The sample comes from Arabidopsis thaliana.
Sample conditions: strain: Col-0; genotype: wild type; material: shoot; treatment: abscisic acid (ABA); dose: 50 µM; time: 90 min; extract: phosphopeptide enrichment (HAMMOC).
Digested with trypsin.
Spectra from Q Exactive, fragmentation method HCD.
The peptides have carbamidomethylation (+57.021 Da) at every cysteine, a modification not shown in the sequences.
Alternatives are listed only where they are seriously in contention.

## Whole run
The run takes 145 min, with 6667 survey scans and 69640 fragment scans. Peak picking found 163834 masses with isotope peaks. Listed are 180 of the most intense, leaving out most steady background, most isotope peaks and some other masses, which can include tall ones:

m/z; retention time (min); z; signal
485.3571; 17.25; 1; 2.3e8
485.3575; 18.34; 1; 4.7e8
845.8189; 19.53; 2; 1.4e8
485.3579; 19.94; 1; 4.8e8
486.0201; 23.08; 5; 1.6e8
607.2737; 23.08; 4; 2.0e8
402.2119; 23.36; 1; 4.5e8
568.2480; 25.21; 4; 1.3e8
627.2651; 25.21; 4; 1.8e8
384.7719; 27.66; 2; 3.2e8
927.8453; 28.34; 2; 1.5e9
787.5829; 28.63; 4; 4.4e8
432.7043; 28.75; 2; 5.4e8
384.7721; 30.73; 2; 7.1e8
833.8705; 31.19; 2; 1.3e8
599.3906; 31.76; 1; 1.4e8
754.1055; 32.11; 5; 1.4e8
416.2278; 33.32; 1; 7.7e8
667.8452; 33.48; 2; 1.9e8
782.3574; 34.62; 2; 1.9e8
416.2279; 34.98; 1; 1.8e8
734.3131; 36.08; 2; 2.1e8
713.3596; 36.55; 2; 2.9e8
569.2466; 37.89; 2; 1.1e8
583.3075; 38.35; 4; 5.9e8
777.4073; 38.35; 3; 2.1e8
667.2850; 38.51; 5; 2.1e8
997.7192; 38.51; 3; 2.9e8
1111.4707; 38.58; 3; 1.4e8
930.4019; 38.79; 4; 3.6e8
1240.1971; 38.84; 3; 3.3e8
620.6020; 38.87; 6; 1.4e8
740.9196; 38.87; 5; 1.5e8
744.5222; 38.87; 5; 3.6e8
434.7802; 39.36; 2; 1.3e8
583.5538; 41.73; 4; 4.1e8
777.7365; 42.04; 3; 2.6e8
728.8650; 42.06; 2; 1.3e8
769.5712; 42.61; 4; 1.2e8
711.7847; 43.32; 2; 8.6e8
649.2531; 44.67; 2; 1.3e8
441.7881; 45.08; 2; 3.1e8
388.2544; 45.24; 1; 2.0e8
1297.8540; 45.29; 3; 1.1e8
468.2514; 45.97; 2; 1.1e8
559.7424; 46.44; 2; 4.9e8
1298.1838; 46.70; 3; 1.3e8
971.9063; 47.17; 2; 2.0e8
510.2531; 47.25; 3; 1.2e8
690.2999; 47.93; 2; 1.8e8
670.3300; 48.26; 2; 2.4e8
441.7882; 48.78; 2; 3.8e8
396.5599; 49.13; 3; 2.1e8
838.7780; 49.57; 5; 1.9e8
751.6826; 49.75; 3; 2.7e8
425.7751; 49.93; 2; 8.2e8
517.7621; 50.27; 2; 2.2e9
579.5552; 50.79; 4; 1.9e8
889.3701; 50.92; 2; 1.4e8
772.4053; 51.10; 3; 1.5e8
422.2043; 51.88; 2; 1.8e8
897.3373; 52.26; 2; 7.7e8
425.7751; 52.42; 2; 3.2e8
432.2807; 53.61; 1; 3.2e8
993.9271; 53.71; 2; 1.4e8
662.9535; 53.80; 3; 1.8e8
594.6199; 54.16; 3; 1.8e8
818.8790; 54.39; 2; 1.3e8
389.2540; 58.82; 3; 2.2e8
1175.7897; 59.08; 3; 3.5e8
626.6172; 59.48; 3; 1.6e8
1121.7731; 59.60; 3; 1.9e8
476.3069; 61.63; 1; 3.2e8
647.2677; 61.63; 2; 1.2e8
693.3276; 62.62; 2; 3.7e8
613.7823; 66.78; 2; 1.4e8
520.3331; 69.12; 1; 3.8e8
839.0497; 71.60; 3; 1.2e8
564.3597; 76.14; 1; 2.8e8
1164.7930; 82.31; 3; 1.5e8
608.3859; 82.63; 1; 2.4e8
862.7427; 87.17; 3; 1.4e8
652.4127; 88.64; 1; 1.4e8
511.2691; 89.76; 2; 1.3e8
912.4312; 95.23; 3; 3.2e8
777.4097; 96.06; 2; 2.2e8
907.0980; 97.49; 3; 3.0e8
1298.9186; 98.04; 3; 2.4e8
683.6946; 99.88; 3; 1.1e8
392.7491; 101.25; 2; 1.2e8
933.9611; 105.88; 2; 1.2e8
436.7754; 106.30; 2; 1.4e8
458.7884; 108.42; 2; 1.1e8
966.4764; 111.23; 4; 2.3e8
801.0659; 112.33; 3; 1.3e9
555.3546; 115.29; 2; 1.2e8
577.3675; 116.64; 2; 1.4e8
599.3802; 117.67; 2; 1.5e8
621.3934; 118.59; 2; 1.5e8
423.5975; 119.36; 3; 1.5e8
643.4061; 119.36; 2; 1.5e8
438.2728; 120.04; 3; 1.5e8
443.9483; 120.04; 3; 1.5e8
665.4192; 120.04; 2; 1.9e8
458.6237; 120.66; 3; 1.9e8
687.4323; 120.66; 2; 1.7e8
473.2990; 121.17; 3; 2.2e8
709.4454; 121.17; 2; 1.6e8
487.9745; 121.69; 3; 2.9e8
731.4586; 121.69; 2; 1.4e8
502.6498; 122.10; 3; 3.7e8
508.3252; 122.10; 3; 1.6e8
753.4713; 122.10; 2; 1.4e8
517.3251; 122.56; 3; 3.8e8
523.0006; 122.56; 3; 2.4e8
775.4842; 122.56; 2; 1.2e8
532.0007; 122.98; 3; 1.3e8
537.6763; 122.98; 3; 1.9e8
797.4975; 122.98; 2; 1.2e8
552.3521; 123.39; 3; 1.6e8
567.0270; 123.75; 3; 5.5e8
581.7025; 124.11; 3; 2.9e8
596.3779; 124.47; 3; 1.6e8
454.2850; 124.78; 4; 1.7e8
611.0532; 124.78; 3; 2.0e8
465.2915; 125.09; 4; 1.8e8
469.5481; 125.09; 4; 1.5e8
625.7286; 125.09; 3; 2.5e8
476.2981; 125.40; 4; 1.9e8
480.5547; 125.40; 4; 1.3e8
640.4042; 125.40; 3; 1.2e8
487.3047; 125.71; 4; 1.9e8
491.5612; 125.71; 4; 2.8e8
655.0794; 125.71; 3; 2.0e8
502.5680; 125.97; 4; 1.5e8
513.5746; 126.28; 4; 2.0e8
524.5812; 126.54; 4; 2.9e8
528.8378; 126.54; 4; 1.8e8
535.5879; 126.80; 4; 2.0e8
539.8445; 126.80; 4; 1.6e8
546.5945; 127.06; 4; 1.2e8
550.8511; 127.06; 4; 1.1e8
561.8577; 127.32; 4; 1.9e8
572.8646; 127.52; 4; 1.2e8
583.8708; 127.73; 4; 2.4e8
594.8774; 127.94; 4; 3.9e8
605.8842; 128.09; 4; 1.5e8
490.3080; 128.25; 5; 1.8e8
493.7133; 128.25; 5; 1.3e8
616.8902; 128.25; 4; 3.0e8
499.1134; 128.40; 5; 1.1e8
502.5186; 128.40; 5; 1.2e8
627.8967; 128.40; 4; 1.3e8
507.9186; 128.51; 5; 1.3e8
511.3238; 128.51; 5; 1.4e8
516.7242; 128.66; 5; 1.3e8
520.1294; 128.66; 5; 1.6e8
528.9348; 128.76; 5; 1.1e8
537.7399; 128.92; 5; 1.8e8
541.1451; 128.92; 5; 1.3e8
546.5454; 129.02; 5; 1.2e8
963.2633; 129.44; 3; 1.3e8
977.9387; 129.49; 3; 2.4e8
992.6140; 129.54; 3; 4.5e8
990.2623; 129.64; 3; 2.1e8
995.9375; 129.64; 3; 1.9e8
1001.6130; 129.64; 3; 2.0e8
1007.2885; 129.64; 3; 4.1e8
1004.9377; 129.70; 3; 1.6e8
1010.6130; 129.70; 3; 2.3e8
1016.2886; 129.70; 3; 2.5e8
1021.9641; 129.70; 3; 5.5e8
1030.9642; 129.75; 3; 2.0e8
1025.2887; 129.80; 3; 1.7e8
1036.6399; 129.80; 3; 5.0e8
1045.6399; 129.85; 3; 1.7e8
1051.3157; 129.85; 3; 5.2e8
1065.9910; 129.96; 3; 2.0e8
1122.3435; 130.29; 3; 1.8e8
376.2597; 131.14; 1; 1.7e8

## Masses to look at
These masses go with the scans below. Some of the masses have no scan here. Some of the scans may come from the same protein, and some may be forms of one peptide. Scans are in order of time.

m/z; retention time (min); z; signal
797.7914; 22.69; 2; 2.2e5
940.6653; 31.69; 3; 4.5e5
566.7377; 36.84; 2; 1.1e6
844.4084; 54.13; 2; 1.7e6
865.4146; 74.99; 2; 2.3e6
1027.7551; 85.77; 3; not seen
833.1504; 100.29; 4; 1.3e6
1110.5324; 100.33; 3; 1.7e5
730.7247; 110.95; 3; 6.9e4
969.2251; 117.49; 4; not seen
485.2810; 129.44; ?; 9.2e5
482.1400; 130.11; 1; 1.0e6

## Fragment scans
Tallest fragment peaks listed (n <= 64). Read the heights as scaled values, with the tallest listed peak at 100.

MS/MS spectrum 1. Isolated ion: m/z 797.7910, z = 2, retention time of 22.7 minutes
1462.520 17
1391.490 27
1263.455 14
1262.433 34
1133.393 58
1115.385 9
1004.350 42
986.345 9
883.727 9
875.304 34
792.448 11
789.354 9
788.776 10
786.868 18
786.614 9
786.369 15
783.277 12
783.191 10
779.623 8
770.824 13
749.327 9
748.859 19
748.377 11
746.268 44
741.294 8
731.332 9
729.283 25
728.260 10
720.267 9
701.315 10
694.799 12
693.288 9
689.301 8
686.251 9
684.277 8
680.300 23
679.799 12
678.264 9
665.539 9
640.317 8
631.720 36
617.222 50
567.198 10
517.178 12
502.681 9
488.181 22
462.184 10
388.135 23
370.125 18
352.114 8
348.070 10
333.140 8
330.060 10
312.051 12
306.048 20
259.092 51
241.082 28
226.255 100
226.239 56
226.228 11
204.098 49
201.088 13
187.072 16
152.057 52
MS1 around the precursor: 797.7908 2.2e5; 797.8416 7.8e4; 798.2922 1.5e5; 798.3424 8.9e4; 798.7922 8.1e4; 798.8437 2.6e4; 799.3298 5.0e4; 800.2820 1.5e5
Peak identities:
mz,ion
204.098,y2
333.140,y3
462.184,y4
720.267,y6
488.181,b4
617.222,b5
746.268,b6
875.304,b7
1004.350,b8
1133.393,b9
1262.433,b10
1391.490,b11
1462.520,b12
187.072,y2-NH3
728.260,b6-H2O
986.345,b8-H2O
1115.385,b9-H2O
788.776,prec-H2O²⁺
370.125,int EEE-H2O
388.135,int EEE
517.178,int EEEE
Peptide: PNM[Oxidation]EEEEEEEEAN (very strong)
Source protein: Protein CTR9 homolog (VIP6, B5X0I6)

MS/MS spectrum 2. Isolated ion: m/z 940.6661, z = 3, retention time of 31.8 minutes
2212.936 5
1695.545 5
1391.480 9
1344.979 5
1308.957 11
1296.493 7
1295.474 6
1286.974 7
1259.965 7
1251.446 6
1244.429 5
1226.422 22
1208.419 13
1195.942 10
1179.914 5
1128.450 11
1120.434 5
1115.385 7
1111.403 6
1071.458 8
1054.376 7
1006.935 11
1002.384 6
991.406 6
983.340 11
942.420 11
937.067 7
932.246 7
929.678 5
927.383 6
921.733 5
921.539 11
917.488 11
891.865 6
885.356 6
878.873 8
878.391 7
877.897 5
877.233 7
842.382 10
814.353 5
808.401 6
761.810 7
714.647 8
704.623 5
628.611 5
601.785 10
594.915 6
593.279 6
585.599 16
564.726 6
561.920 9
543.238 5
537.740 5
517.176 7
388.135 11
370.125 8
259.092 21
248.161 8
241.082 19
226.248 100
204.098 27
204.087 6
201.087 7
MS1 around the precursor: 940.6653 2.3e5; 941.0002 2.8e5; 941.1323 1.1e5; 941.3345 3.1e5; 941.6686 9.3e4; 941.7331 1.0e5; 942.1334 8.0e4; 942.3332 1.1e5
Peak identities:
mz,ion
204.098,y2
983.340,b8
1054.376,b9
1111.403,b10
1226.422,b11
1115.385,b19²⁺
1179.914,b20²⁺
1244.429,b21²⁺
1308.957,b22²⁺
885.356,b8-H3PO4
1128.450,b11-H3PO4
1208.419,b11-H2O
564.726,b11-H3PO4²⁺
1259.965,b22-H3PO4²⁺
1295.474,b23-H3PO4²⁺
370.125,int EEE-H2O
388.135,int EEE
517.176,int EEEE
Peptide: EKEES[Phospho]NGEAGDPNM[Oxidation]EEEEEEEEAN (strong)
Source protein: Protein CTR9 homolog (VIP6, B5X0I6)

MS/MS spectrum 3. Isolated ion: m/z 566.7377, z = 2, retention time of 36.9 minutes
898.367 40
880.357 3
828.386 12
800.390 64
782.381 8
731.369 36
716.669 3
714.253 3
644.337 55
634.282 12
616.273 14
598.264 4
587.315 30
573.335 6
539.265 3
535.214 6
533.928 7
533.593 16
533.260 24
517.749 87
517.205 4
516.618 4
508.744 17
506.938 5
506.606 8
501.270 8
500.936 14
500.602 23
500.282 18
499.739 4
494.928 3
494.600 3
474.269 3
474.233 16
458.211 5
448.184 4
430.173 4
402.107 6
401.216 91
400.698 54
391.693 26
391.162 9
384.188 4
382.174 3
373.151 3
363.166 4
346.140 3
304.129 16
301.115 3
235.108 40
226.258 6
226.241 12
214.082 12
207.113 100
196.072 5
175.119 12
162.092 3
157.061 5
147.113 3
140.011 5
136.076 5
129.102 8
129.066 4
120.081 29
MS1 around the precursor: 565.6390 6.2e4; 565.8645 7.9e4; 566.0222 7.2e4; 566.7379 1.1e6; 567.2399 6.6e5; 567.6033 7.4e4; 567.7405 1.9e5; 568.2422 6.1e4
Peak identities:
mz,ion
175.119,y1
401.216,y3
500.282,y4
587.315,y5
644.337,y6
731.369,y7
898.367,y8
235.108,b2
402.107,b3
384.188,y3-NH3
800.390,y8-H3PO4
880.357,y8-H2O
400.698,y8-H3PO4²⁺
474.233,y9-H3PO4²⁺
304.129,b3-H3PO4
391.162,b4-H3PO4
448.184,b5-H3PO4
535.214,b6-H3PO4
634.282,b7-H3PO4
714.253,b7-H2O
207.113,a2
517.749,prec-H3PO4²⁺
120.081,imm F
Peptide: SFS[Phospho]SGSVPER (very strong)
Source protein: Malate dehydrogenase 1, mitochondrial (At1g53240, Q9ZP06)

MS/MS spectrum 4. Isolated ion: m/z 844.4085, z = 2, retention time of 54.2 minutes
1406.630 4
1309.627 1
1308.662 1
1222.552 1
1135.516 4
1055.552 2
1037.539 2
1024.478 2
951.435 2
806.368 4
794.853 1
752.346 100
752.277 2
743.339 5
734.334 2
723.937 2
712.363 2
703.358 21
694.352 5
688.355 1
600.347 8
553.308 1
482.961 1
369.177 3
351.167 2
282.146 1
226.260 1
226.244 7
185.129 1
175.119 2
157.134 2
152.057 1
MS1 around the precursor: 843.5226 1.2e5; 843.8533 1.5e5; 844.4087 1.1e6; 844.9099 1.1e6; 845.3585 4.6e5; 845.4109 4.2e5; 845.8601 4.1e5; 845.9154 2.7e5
Peak identities:
mz,ion
175.119,y1
600.347,y5
951.435,y8
1135.516,y10
1222.552,y11
1406.630,y13
752.346,y14²⁺
185.129,b2
1037.539,y10-H3PO4
1308.662,y13-H3PO4
703.358,y14-H3PO4²⁺
743.339,y14-H2O²⁺
157.134,a2
282.146,int PPS
369.177,int PPSS
Peptide: ALPPSSPSPSS[Phospho]PSLQR (moderate) / ALPPSSPSPS[Phospho]SPSLQR (very weak)
Source protein: Conserved oligomeric Golgi complex subunit 5 (COG5, Q9C9V9)

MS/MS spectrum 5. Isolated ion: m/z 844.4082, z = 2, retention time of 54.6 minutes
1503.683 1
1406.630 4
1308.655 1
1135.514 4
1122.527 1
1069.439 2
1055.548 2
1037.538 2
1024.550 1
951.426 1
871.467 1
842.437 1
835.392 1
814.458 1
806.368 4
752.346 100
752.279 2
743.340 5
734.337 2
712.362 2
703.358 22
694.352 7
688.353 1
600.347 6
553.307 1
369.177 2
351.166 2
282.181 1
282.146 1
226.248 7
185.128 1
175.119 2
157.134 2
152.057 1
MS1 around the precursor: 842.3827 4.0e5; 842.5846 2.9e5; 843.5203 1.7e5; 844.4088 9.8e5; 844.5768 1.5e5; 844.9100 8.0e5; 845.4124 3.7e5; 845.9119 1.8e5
Peak identities:
mz,ion
175.119,y1
600.347,y5
951.426,y8
1135.514,y10
1406.630,y13
1503.683,y14
752.346,y14²⁺
185.128,b2
282.181,b3
1037.538,y10-H3PO4
1308.655,y13-H3PO4
703.358,y14-H3PO4²⁺
743.340,y14-H2O²⁺
157.134,a2
282.146,int PPS
369.177,int PPSS
Peptide: ALPPSSPSPSS[Phospho]PSLQR (weak) / ALPPSSPS[Phospho]PSSPSLQR (very weak) / ALPPSSPSPS[Phospho]SPSLQR (very weak)
Source protein: Conserved oligomeric Golgi complex subunit 5 (COG5, Q9C9V9)

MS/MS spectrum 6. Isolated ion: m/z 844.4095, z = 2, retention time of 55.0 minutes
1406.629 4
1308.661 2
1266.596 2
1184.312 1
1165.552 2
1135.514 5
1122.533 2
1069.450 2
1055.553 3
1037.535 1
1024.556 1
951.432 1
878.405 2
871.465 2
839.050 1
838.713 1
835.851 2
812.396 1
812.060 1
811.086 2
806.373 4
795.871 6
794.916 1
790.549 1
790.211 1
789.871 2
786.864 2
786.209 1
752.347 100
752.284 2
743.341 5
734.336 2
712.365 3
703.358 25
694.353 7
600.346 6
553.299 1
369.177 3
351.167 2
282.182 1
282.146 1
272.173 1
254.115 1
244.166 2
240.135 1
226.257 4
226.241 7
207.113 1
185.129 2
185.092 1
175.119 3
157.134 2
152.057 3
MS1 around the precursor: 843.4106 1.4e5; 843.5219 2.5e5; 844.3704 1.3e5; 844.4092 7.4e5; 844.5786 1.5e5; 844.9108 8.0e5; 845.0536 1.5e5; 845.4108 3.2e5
Peak identities:
mz,ion
175.119,y1
600.346,y5
951.432,y8
1135.514,y10
1406.629,y13
752.347,y14²⁺
185.129,b2
282.182,b3
553.299,b6
1037.535,y10-H3PO4
1308.661,y13-H3PO4
703.358,y14-H3PO4²⁺
743.341,y14-H2O²⁺
157.134,a2
185.092,int PS
282.146,int PPS
369.177,int PPSS
Peptide: ALPPSSPSPSS[Phospho]PSLQR (weak) / ALPPSSPS[Phospho]PSSPSLQR (weak) / ALPPSSPSPS[Phospho]SPSLQR (very weak)
Source protein: Conserved oligomeric Golgi complex subunit 5 (COG5, Q9C9V9)

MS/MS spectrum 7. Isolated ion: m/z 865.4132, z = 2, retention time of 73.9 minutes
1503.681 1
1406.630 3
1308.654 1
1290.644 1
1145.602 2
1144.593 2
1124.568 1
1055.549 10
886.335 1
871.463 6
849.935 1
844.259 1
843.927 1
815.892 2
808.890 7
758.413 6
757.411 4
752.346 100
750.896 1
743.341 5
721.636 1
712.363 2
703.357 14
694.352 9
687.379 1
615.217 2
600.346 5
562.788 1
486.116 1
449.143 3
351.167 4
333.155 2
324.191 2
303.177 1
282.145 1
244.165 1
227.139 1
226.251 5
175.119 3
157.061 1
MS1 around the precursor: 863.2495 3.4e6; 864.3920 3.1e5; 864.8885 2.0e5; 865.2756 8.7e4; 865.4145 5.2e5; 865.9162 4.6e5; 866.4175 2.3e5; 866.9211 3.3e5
Peak identities:
mz,ion
175.119,y1
303.177,y2
600.346,y5
687.379,y6
871.463,y8
1055.549,y10
1406.630,y13
1503.681,y14
752.346,y14²⁺
808.890,y15²⁺
227.139,b2
324.191,b3
1124.568,y11-H3PO4
562.788,y11-H3PO4²⁺
1308.654,y13-H3PO4
703.357,y14-H3PO4²⁺
743.341,y14-H2O²⁺
282.145,int PPS
449.143,int PPSS[Phospho]
Peptide: [Acetyl]-ALPPSS[Phospho]PSPSSPSLQR (very strong)
Source protein: Conserved oligomeric Golgi complex subunit 5 (COG5, Q9C9V9)

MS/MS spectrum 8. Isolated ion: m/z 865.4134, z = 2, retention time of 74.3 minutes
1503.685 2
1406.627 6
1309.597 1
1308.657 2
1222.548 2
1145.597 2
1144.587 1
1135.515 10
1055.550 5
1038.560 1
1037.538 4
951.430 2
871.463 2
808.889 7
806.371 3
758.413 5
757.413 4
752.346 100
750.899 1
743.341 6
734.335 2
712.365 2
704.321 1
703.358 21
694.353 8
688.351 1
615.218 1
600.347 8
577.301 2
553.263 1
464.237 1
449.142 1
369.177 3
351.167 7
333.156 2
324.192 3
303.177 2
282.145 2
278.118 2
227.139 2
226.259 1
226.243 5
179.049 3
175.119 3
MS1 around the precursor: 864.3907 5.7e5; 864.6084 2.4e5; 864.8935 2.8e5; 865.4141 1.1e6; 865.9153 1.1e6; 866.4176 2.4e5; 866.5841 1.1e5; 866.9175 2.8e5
Peak identities:
mz,ion
175.119,y1
303.177,y2
600.347,y5
871.463,y8
1055.550,y10
1222.548,y11
1406.627,y13
1503.685,y14
752.346,y14²⁺
808.889,y15²⁺
227.139,b2
324.192,b3
1037.538,y10-H2O
1308.657,y13-H3PO4
703.358,y14-H3PO4²⁺
743.341,y14-H2O²⁺
577.301,b6-H3PO4
282.145,int PPS
369.177,int PSPS
449.142,int PPSS[Phospho]
553.263,int PSPSSP
Peptide: [Acetyl]-ALPPSS[Phospho]PSPSSPSLQR (very weak) / [Acetyl]-ALPPSSPSPSS[Phospho]PSLQR (very weak) / [Acetyl]-ALPPSSPS[Phospho]PSSPSLQR (very weak) / [Acetyl]-ALPPSSPSPS[Phospho]SPSLQR (very weak)
Source protein: Conserved oligomeric Golgi complex subunit 5 (COG5, Q9C9V9)

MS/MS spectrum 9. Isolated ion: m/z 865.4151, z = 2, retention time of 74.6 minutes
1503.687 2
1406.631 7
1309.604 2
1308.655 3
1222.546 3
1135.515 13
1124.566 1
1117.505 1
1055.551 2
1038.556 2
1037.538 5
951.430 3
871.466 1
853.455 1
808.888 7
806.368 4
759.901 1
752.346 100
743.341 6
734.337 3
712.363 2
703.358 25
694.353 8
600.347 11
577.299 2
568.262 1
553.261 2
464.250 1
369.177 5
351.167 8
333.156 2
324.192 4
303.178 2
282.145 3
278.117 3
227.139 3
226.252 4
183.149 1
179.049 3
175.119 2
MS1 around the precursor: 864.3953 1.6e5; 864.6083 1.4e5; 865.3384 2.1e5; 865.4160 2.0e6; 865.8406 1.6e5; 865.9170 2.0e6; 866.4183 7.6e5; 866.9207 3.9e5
The same precursor as scan 7. A modification may sit on another residue here, which would move the fragments between the two sites. Shared peaks include that scan's b3, y1, y2, y5, y13, y14, y14²⁺ and y15²⁺.
Peak identities:
mz,ion
175.119,y1
303.178,y2
600.347,y5
951.430,y8
1135.515,y10
568.262,y10²⁺
1222.546,y11
1406.631,y13
1503.687,y14
752.346,y14²⁺
808.888,y15²⁺
227.139,b2
324.192,b3
853.455,y8-H3PO4
1037.538,y10-H3PO4
1117.505,y10-H2O
1124.566,y11-H3PO4
1308.655,y13-H3PO4
703.358,y14-H3PO4²⁺
743.341,y14-H2O²⁺
759.901,y15-H3PO4²⁺
577.299,b6-H2O
282.145,int PPS
369.177,int PPSS
553.261,int PPSSPS
Peptide: [Acetyl]-ALPPSSPSPSS[Phospho]PSLQR (moderate) / [Acetyl]-ALPPSSPS[Phospho]PSSPSLQR (very weak) / [Acetyl]-ALPPSSPSPS[Phospho]SPSLQR (very weak)
Source protein: Conserved oligomeric Golgi complex subunit 5 (COG5, Q9C9V9)

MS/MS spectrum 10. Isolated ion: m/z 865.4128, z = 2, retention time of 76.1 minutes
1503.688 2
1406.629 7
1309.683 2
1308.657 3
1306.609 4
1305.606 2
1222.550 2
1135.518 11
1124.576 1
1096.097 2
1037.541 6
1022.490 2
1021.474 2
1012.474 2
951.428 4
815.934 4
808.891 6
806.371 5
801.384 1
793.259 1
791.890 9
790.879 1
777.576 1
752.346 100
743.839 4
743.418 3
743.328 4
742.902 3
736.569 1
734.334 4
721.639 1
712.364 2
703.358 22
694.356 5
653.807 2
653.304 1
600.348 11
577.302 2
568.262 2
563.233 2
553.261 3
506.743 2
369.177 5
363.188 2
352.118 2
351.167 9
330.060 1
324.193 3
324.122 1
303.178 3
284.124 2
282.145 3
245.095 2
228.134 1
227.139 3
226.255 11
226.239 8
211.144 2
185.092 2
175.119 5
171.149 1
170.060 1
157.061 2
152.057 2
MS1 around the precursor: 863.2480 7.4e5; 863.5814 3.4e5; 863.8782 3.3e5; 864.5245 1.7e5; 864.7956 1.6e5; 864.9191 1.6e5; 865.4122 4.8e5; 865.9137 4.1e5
The same precursor as scan 7, but 2 min later. A modification may sit on another residue here, which would move the fragments between the two sites. Shared peaks include scan 7's b3, y1, y2, y5, y13, y14, y14²⁺ and y15²⁺.
Peak identities:
mz,ion
175.119,y1
303.178,y2
600.348,y5
951.428,y8
1135.518,y10
568.262,y10²⁺
1222.550,y11
1406.629,y13
1503.688,y14
752.346,y14²⁺
808.891,y15²⁺
227.139,b2
324.193,b3
1037.541,y10-H3PO4
1124.576,y11-H3PO4
1308.657,y13-H3PO4
703.358,y14-H3PO4²⁺
743.839,y14-NH3²⁺
577.302,b6-H2O
185.092,int PS
211.144,int LP
282.145,int PPS
369.177,int PPSS
553.261,int PPSSPS
Peptide: [Acetyl]-ALPPSSPSPSS[Phospho]PSLQR (moderate) / [Acetyl]-ALPPSSPSPS[Phospho]SPSLQR (very weak)
Source protein: Conserved oligomeric Golgi complex subunit 5 (COG5, Q9C9V9)

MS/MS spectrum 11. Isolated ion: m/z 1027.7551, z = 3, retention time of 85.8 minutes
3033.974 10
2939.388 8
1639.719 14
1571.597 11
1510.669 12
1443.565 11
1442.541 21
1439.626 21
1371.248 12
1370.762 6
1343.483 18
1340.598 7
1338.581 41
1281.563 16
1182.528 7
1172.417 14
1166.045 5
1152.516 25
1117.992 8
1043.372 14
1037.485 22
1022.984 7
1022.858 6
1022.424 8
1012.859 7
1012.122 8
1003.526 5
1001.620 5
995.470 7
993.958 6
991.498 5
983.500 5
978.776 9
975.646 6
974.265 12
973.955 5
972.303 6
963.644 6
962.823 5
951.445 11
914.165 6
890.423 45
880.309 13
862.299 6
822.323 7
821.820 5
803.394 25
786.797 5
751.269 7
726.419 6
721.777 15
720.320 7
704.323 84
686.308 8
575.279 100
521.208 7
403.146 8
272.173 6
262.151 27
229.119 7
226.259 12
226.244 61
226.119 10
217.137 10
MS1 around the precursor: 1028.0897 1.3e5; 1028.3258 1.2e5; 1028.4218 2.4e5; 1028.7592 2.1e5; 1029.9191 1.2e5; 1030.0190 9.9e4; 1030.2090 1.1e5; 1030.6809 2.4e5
Peak identities:
mz,ion
262.151,y2
575.279,y5
704.323,y6
803.394,y7
890.423,y8
1037.485,y9
1152.516,y10
1281.563,y11
1338.581,y12
1439.626,y13
720.320,y13²⁺
1510.669,y14
1639.719,y15
521.208,b4
751.269,b6
880.309,b7
1043.372,b8
1172.417,b9
1343.483,b11
1442.541,b12
1571.597,b13
686.308,y6-H2O
862.299,b7-H2O
229.119,int VE
403.146,int TGED
Peptide: M[Oxidation]LEMDDEYEGNVEATGEDFSVEPTDSR (moderate) / MLEM[Oxidation]DDEYEGNVEATGEDFSVEPTDSR (very weak)
Source protein: Large ribosomal subunit protein uL18z (RPL5A, Q8LBI1) (or a close relative)

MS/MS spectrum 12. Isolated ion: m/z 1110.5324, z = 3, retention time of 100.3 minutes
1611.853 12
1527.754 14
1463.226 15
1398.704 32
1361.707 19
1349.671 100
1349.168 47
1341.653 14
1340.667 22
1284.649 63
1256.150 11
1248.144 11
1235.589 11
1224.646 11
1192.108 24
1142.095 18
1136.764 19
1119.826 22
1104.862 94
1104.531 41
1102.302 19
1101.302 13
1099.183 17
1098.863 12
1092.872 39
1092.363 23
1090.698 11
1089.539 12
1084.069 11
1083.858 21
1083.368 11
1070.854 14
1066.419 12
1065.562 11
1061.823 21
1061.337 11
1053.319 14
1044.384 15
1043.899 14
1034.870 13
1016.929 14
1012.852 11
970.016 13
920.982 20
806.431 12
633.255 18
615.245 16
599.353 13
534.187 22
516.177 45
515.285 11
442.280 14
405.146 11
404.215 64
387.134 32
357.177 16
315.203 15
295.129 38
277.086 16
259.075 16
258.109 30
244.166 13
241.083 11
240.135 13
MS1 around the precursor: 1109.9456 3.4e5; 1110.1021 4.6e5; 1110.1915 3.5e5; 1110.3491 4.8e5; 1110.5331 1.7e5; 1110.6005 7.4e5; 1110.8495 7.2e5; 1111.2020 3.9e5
Peak identities:
mz,ion
442.280,y4
1224.646,y11
1361.707,y12
1611.853,y14
806.431,y14²⁺
970.016,y17²⁺
1084.069,y19²⁺
1192.108,y21²⁺
1256.150,y22²⁺
1284.649,y23²⁺
1349.168,y24²⁺
1398.704,y25²⁺
1463.226,y26²⁺
277.086,b2
405.146,b3
534.187,b4
633.255,b5
1340.667,y24-NH3²⁺
259.075,b2-H2O
387.134,b3-H2O
516.177,b4-H2O
615.245,b5-H2O
1104.531,prec-H2O³⁺
1104.862,prec-NH3³⁺
258.109,int QE
357.177,int QEV
1349.671,y24²⁺ iso1
Peptide: EM[Oxidation]QEVEGQTDEVVLDHLHATAFQYTPLGR (strong)
Source protein: Probable mitochondrial-processing peptidase subunit beta, mitochondrial (MPPbeta, Q42290)

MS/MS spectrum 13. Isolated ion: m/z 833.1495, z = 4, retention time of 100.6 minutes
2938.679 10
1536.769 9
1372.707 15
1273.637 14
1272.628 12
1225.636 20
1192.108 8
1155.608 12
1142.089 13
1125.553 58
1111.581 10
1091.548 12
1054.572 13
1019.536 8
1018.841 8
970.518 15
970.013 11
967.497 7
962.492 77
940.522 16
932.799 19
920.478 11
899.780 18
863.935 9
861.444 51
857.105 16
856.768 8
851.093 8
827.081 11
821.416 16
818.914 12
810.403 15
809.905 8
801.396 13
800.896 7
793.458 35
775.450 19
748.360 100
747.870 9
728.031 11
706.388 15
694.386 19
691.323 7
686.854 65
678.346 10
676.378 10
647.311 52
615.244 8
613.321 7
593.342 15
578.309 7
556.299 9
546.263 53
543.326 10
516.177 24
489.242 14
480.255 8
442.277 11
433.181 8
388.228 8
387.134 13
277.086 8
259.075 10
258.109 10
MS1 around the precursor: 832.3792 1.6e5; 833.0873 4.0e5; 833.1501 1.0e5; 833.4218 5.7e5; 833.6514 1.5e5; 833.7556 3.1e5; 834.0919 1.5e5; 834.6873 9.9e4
Same neutral mass as scan 12, at another charge and at about the same time. Recurring here: that scan's b2, y4, y17²⁺ and y21²⁺.
Peak identities:
mz,ion
442.277,y4
543.326,y5
706.388,y6
863.935,y15²⁺
920.478,y16²⁺
970.013,y17²⁺
1192.108,y21²⁺
856.768,y23³⁺
899.780,y24³⁺
932.799,y25³⁺
277.086,b2
259.075,b2-H2O
387.134,b3-H2O
516.177,b4-H2O
615.244,b5-H2O
857.105,y23³⁺ iso1
970.518,y17²⁺ iso1
Peptide: EM[Oxidation]QEVEGQTDEVVLDHLHATAFQYTPLGR (strong)
Source protein: Probable mitochondrial-processing peptidase subunit beta, mitochondrial (MPPbeta, Q42290)
Another precursor seems to contribute: HALGTITVFNGNFYTLTTGANER (3+), giving b5 480.255, y4 489.242, y5 546.263, b6 593.342, y6 647.311, b7 694.386, y7 748.360, b8 793.458, y8 861.444, b9 940.522, y9 962.492, b10 1054.572, y10 1125.553, b12 1225.636, y11 1272.628, b13 1372.707

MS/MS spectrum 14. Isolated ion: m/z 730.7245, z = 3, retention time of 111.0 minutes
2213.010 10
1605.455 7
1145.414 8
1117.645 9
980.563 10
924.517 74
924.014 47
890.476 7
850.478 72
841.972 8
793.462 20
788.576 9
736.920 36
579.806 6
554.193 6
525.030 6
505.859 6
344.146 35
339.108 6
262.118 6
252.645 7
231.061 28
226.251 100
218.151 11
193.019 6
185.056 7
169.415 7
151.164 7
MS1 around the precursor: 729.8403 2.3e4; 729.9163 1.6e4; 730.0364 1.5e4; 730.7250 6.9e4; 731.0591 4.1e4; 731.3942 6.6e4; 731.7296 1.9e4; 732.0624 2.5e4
Peak identities:
mz,ion
218.151,y2
890.476,y8
1117.645,y10
736.920,y14²⁺
793.462,y15²⁺
850.478,y16²⁺
924.014,y17²⁺
980.563,y18²⁺
231.061,b2
344.146,b3
841.972,y16-NH3²⁺
262.118,int FN
924.517,y17²⁺ iso1
Peptide: DDLFNINAGIVKNLCTAIAK (strong)
Source protein: Malate dehydrogenase 1, mitochondrial (At1g53240, Q9ZP06)

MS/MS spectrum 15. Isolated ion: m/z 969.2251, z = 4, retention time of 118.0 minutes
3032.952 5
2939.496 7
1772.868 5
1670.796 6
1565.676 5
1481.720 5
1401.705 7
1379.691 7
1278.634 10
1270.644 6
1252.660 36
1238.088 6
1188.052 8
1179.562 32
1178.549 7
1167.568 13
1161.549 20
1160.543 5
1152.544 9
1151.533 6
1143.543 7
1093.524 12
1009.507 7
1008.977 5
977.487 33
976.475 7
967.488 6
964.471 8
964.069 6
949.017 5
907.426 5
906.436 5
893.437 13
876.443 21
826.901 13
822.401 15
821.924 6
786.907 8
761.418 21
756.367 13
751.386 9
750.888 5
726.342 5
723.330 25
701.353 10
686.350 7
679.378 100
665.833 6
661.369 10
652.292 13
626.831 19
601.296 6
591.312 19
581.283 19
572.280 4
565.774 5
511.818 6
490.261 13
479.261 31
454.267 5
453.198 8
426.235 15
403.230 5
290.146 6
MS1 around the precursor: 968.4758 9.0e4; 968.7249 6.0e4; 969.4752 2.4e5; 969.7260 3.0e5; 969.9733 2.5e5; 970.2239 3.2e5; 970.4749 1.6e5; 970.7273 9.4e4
Peak identities: none made
Peptide: not identified

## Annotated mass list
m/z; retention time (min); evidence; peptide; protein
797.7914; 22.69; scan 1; PNM[Oxidation]EEEEEEEEAN; VIP6
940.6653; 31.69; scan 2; EKEES[Phospho]NGEAGDPNM[Oxidation]EEEEEEEEAN; VIP6
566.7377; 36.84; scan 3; SFS[Phospho]SGSVPER; At1g53240
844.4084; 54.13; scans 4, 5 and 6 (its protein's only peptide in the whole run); ALPPSSPSPSS[Phospho]PSLQR (site uncertain); COG5 (rests on one peptide)
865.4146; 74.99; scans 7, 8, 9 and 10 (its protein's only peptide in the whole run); [Acetyl]-ALPPSS[Phospho]PSPSSPSLQR; COG5 (rests on one peptide)
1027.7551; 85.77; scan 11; M[Oxidation]LEMDDEYEGNVEATGEDFSVEPTDSR (site uncertain); RPL5A (or a close relative)
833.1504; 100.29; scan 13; EM[Oxidation]QEVEGQTDEVVLDHLHATAFQYTPLGR; MPPbeta
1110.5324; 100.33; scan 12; EM[Oxidation]QEVEGQTDEVVLDHLHATAFQYTPLGR; MPPbeta
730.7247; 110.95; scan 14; DDLFNINAGIVKNLCTAIAK; At1g53240
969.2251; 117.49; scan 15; no label; -
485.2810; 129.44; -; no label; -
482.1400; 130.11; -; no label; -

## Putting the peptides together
- Scans 1 and 2: 2 peptides of Protein CTR9 homolog (VIP6, B5X0I6). These scans cover residues 1068-1091 of its 1091 residues.
- Scans 3 and 14: 2 peptides of Malate dehydrogenase 1, mitochondrial (At1g53240, Q9ZP06). These scans cover residues 21-30 and 116-135 of its 341 residues.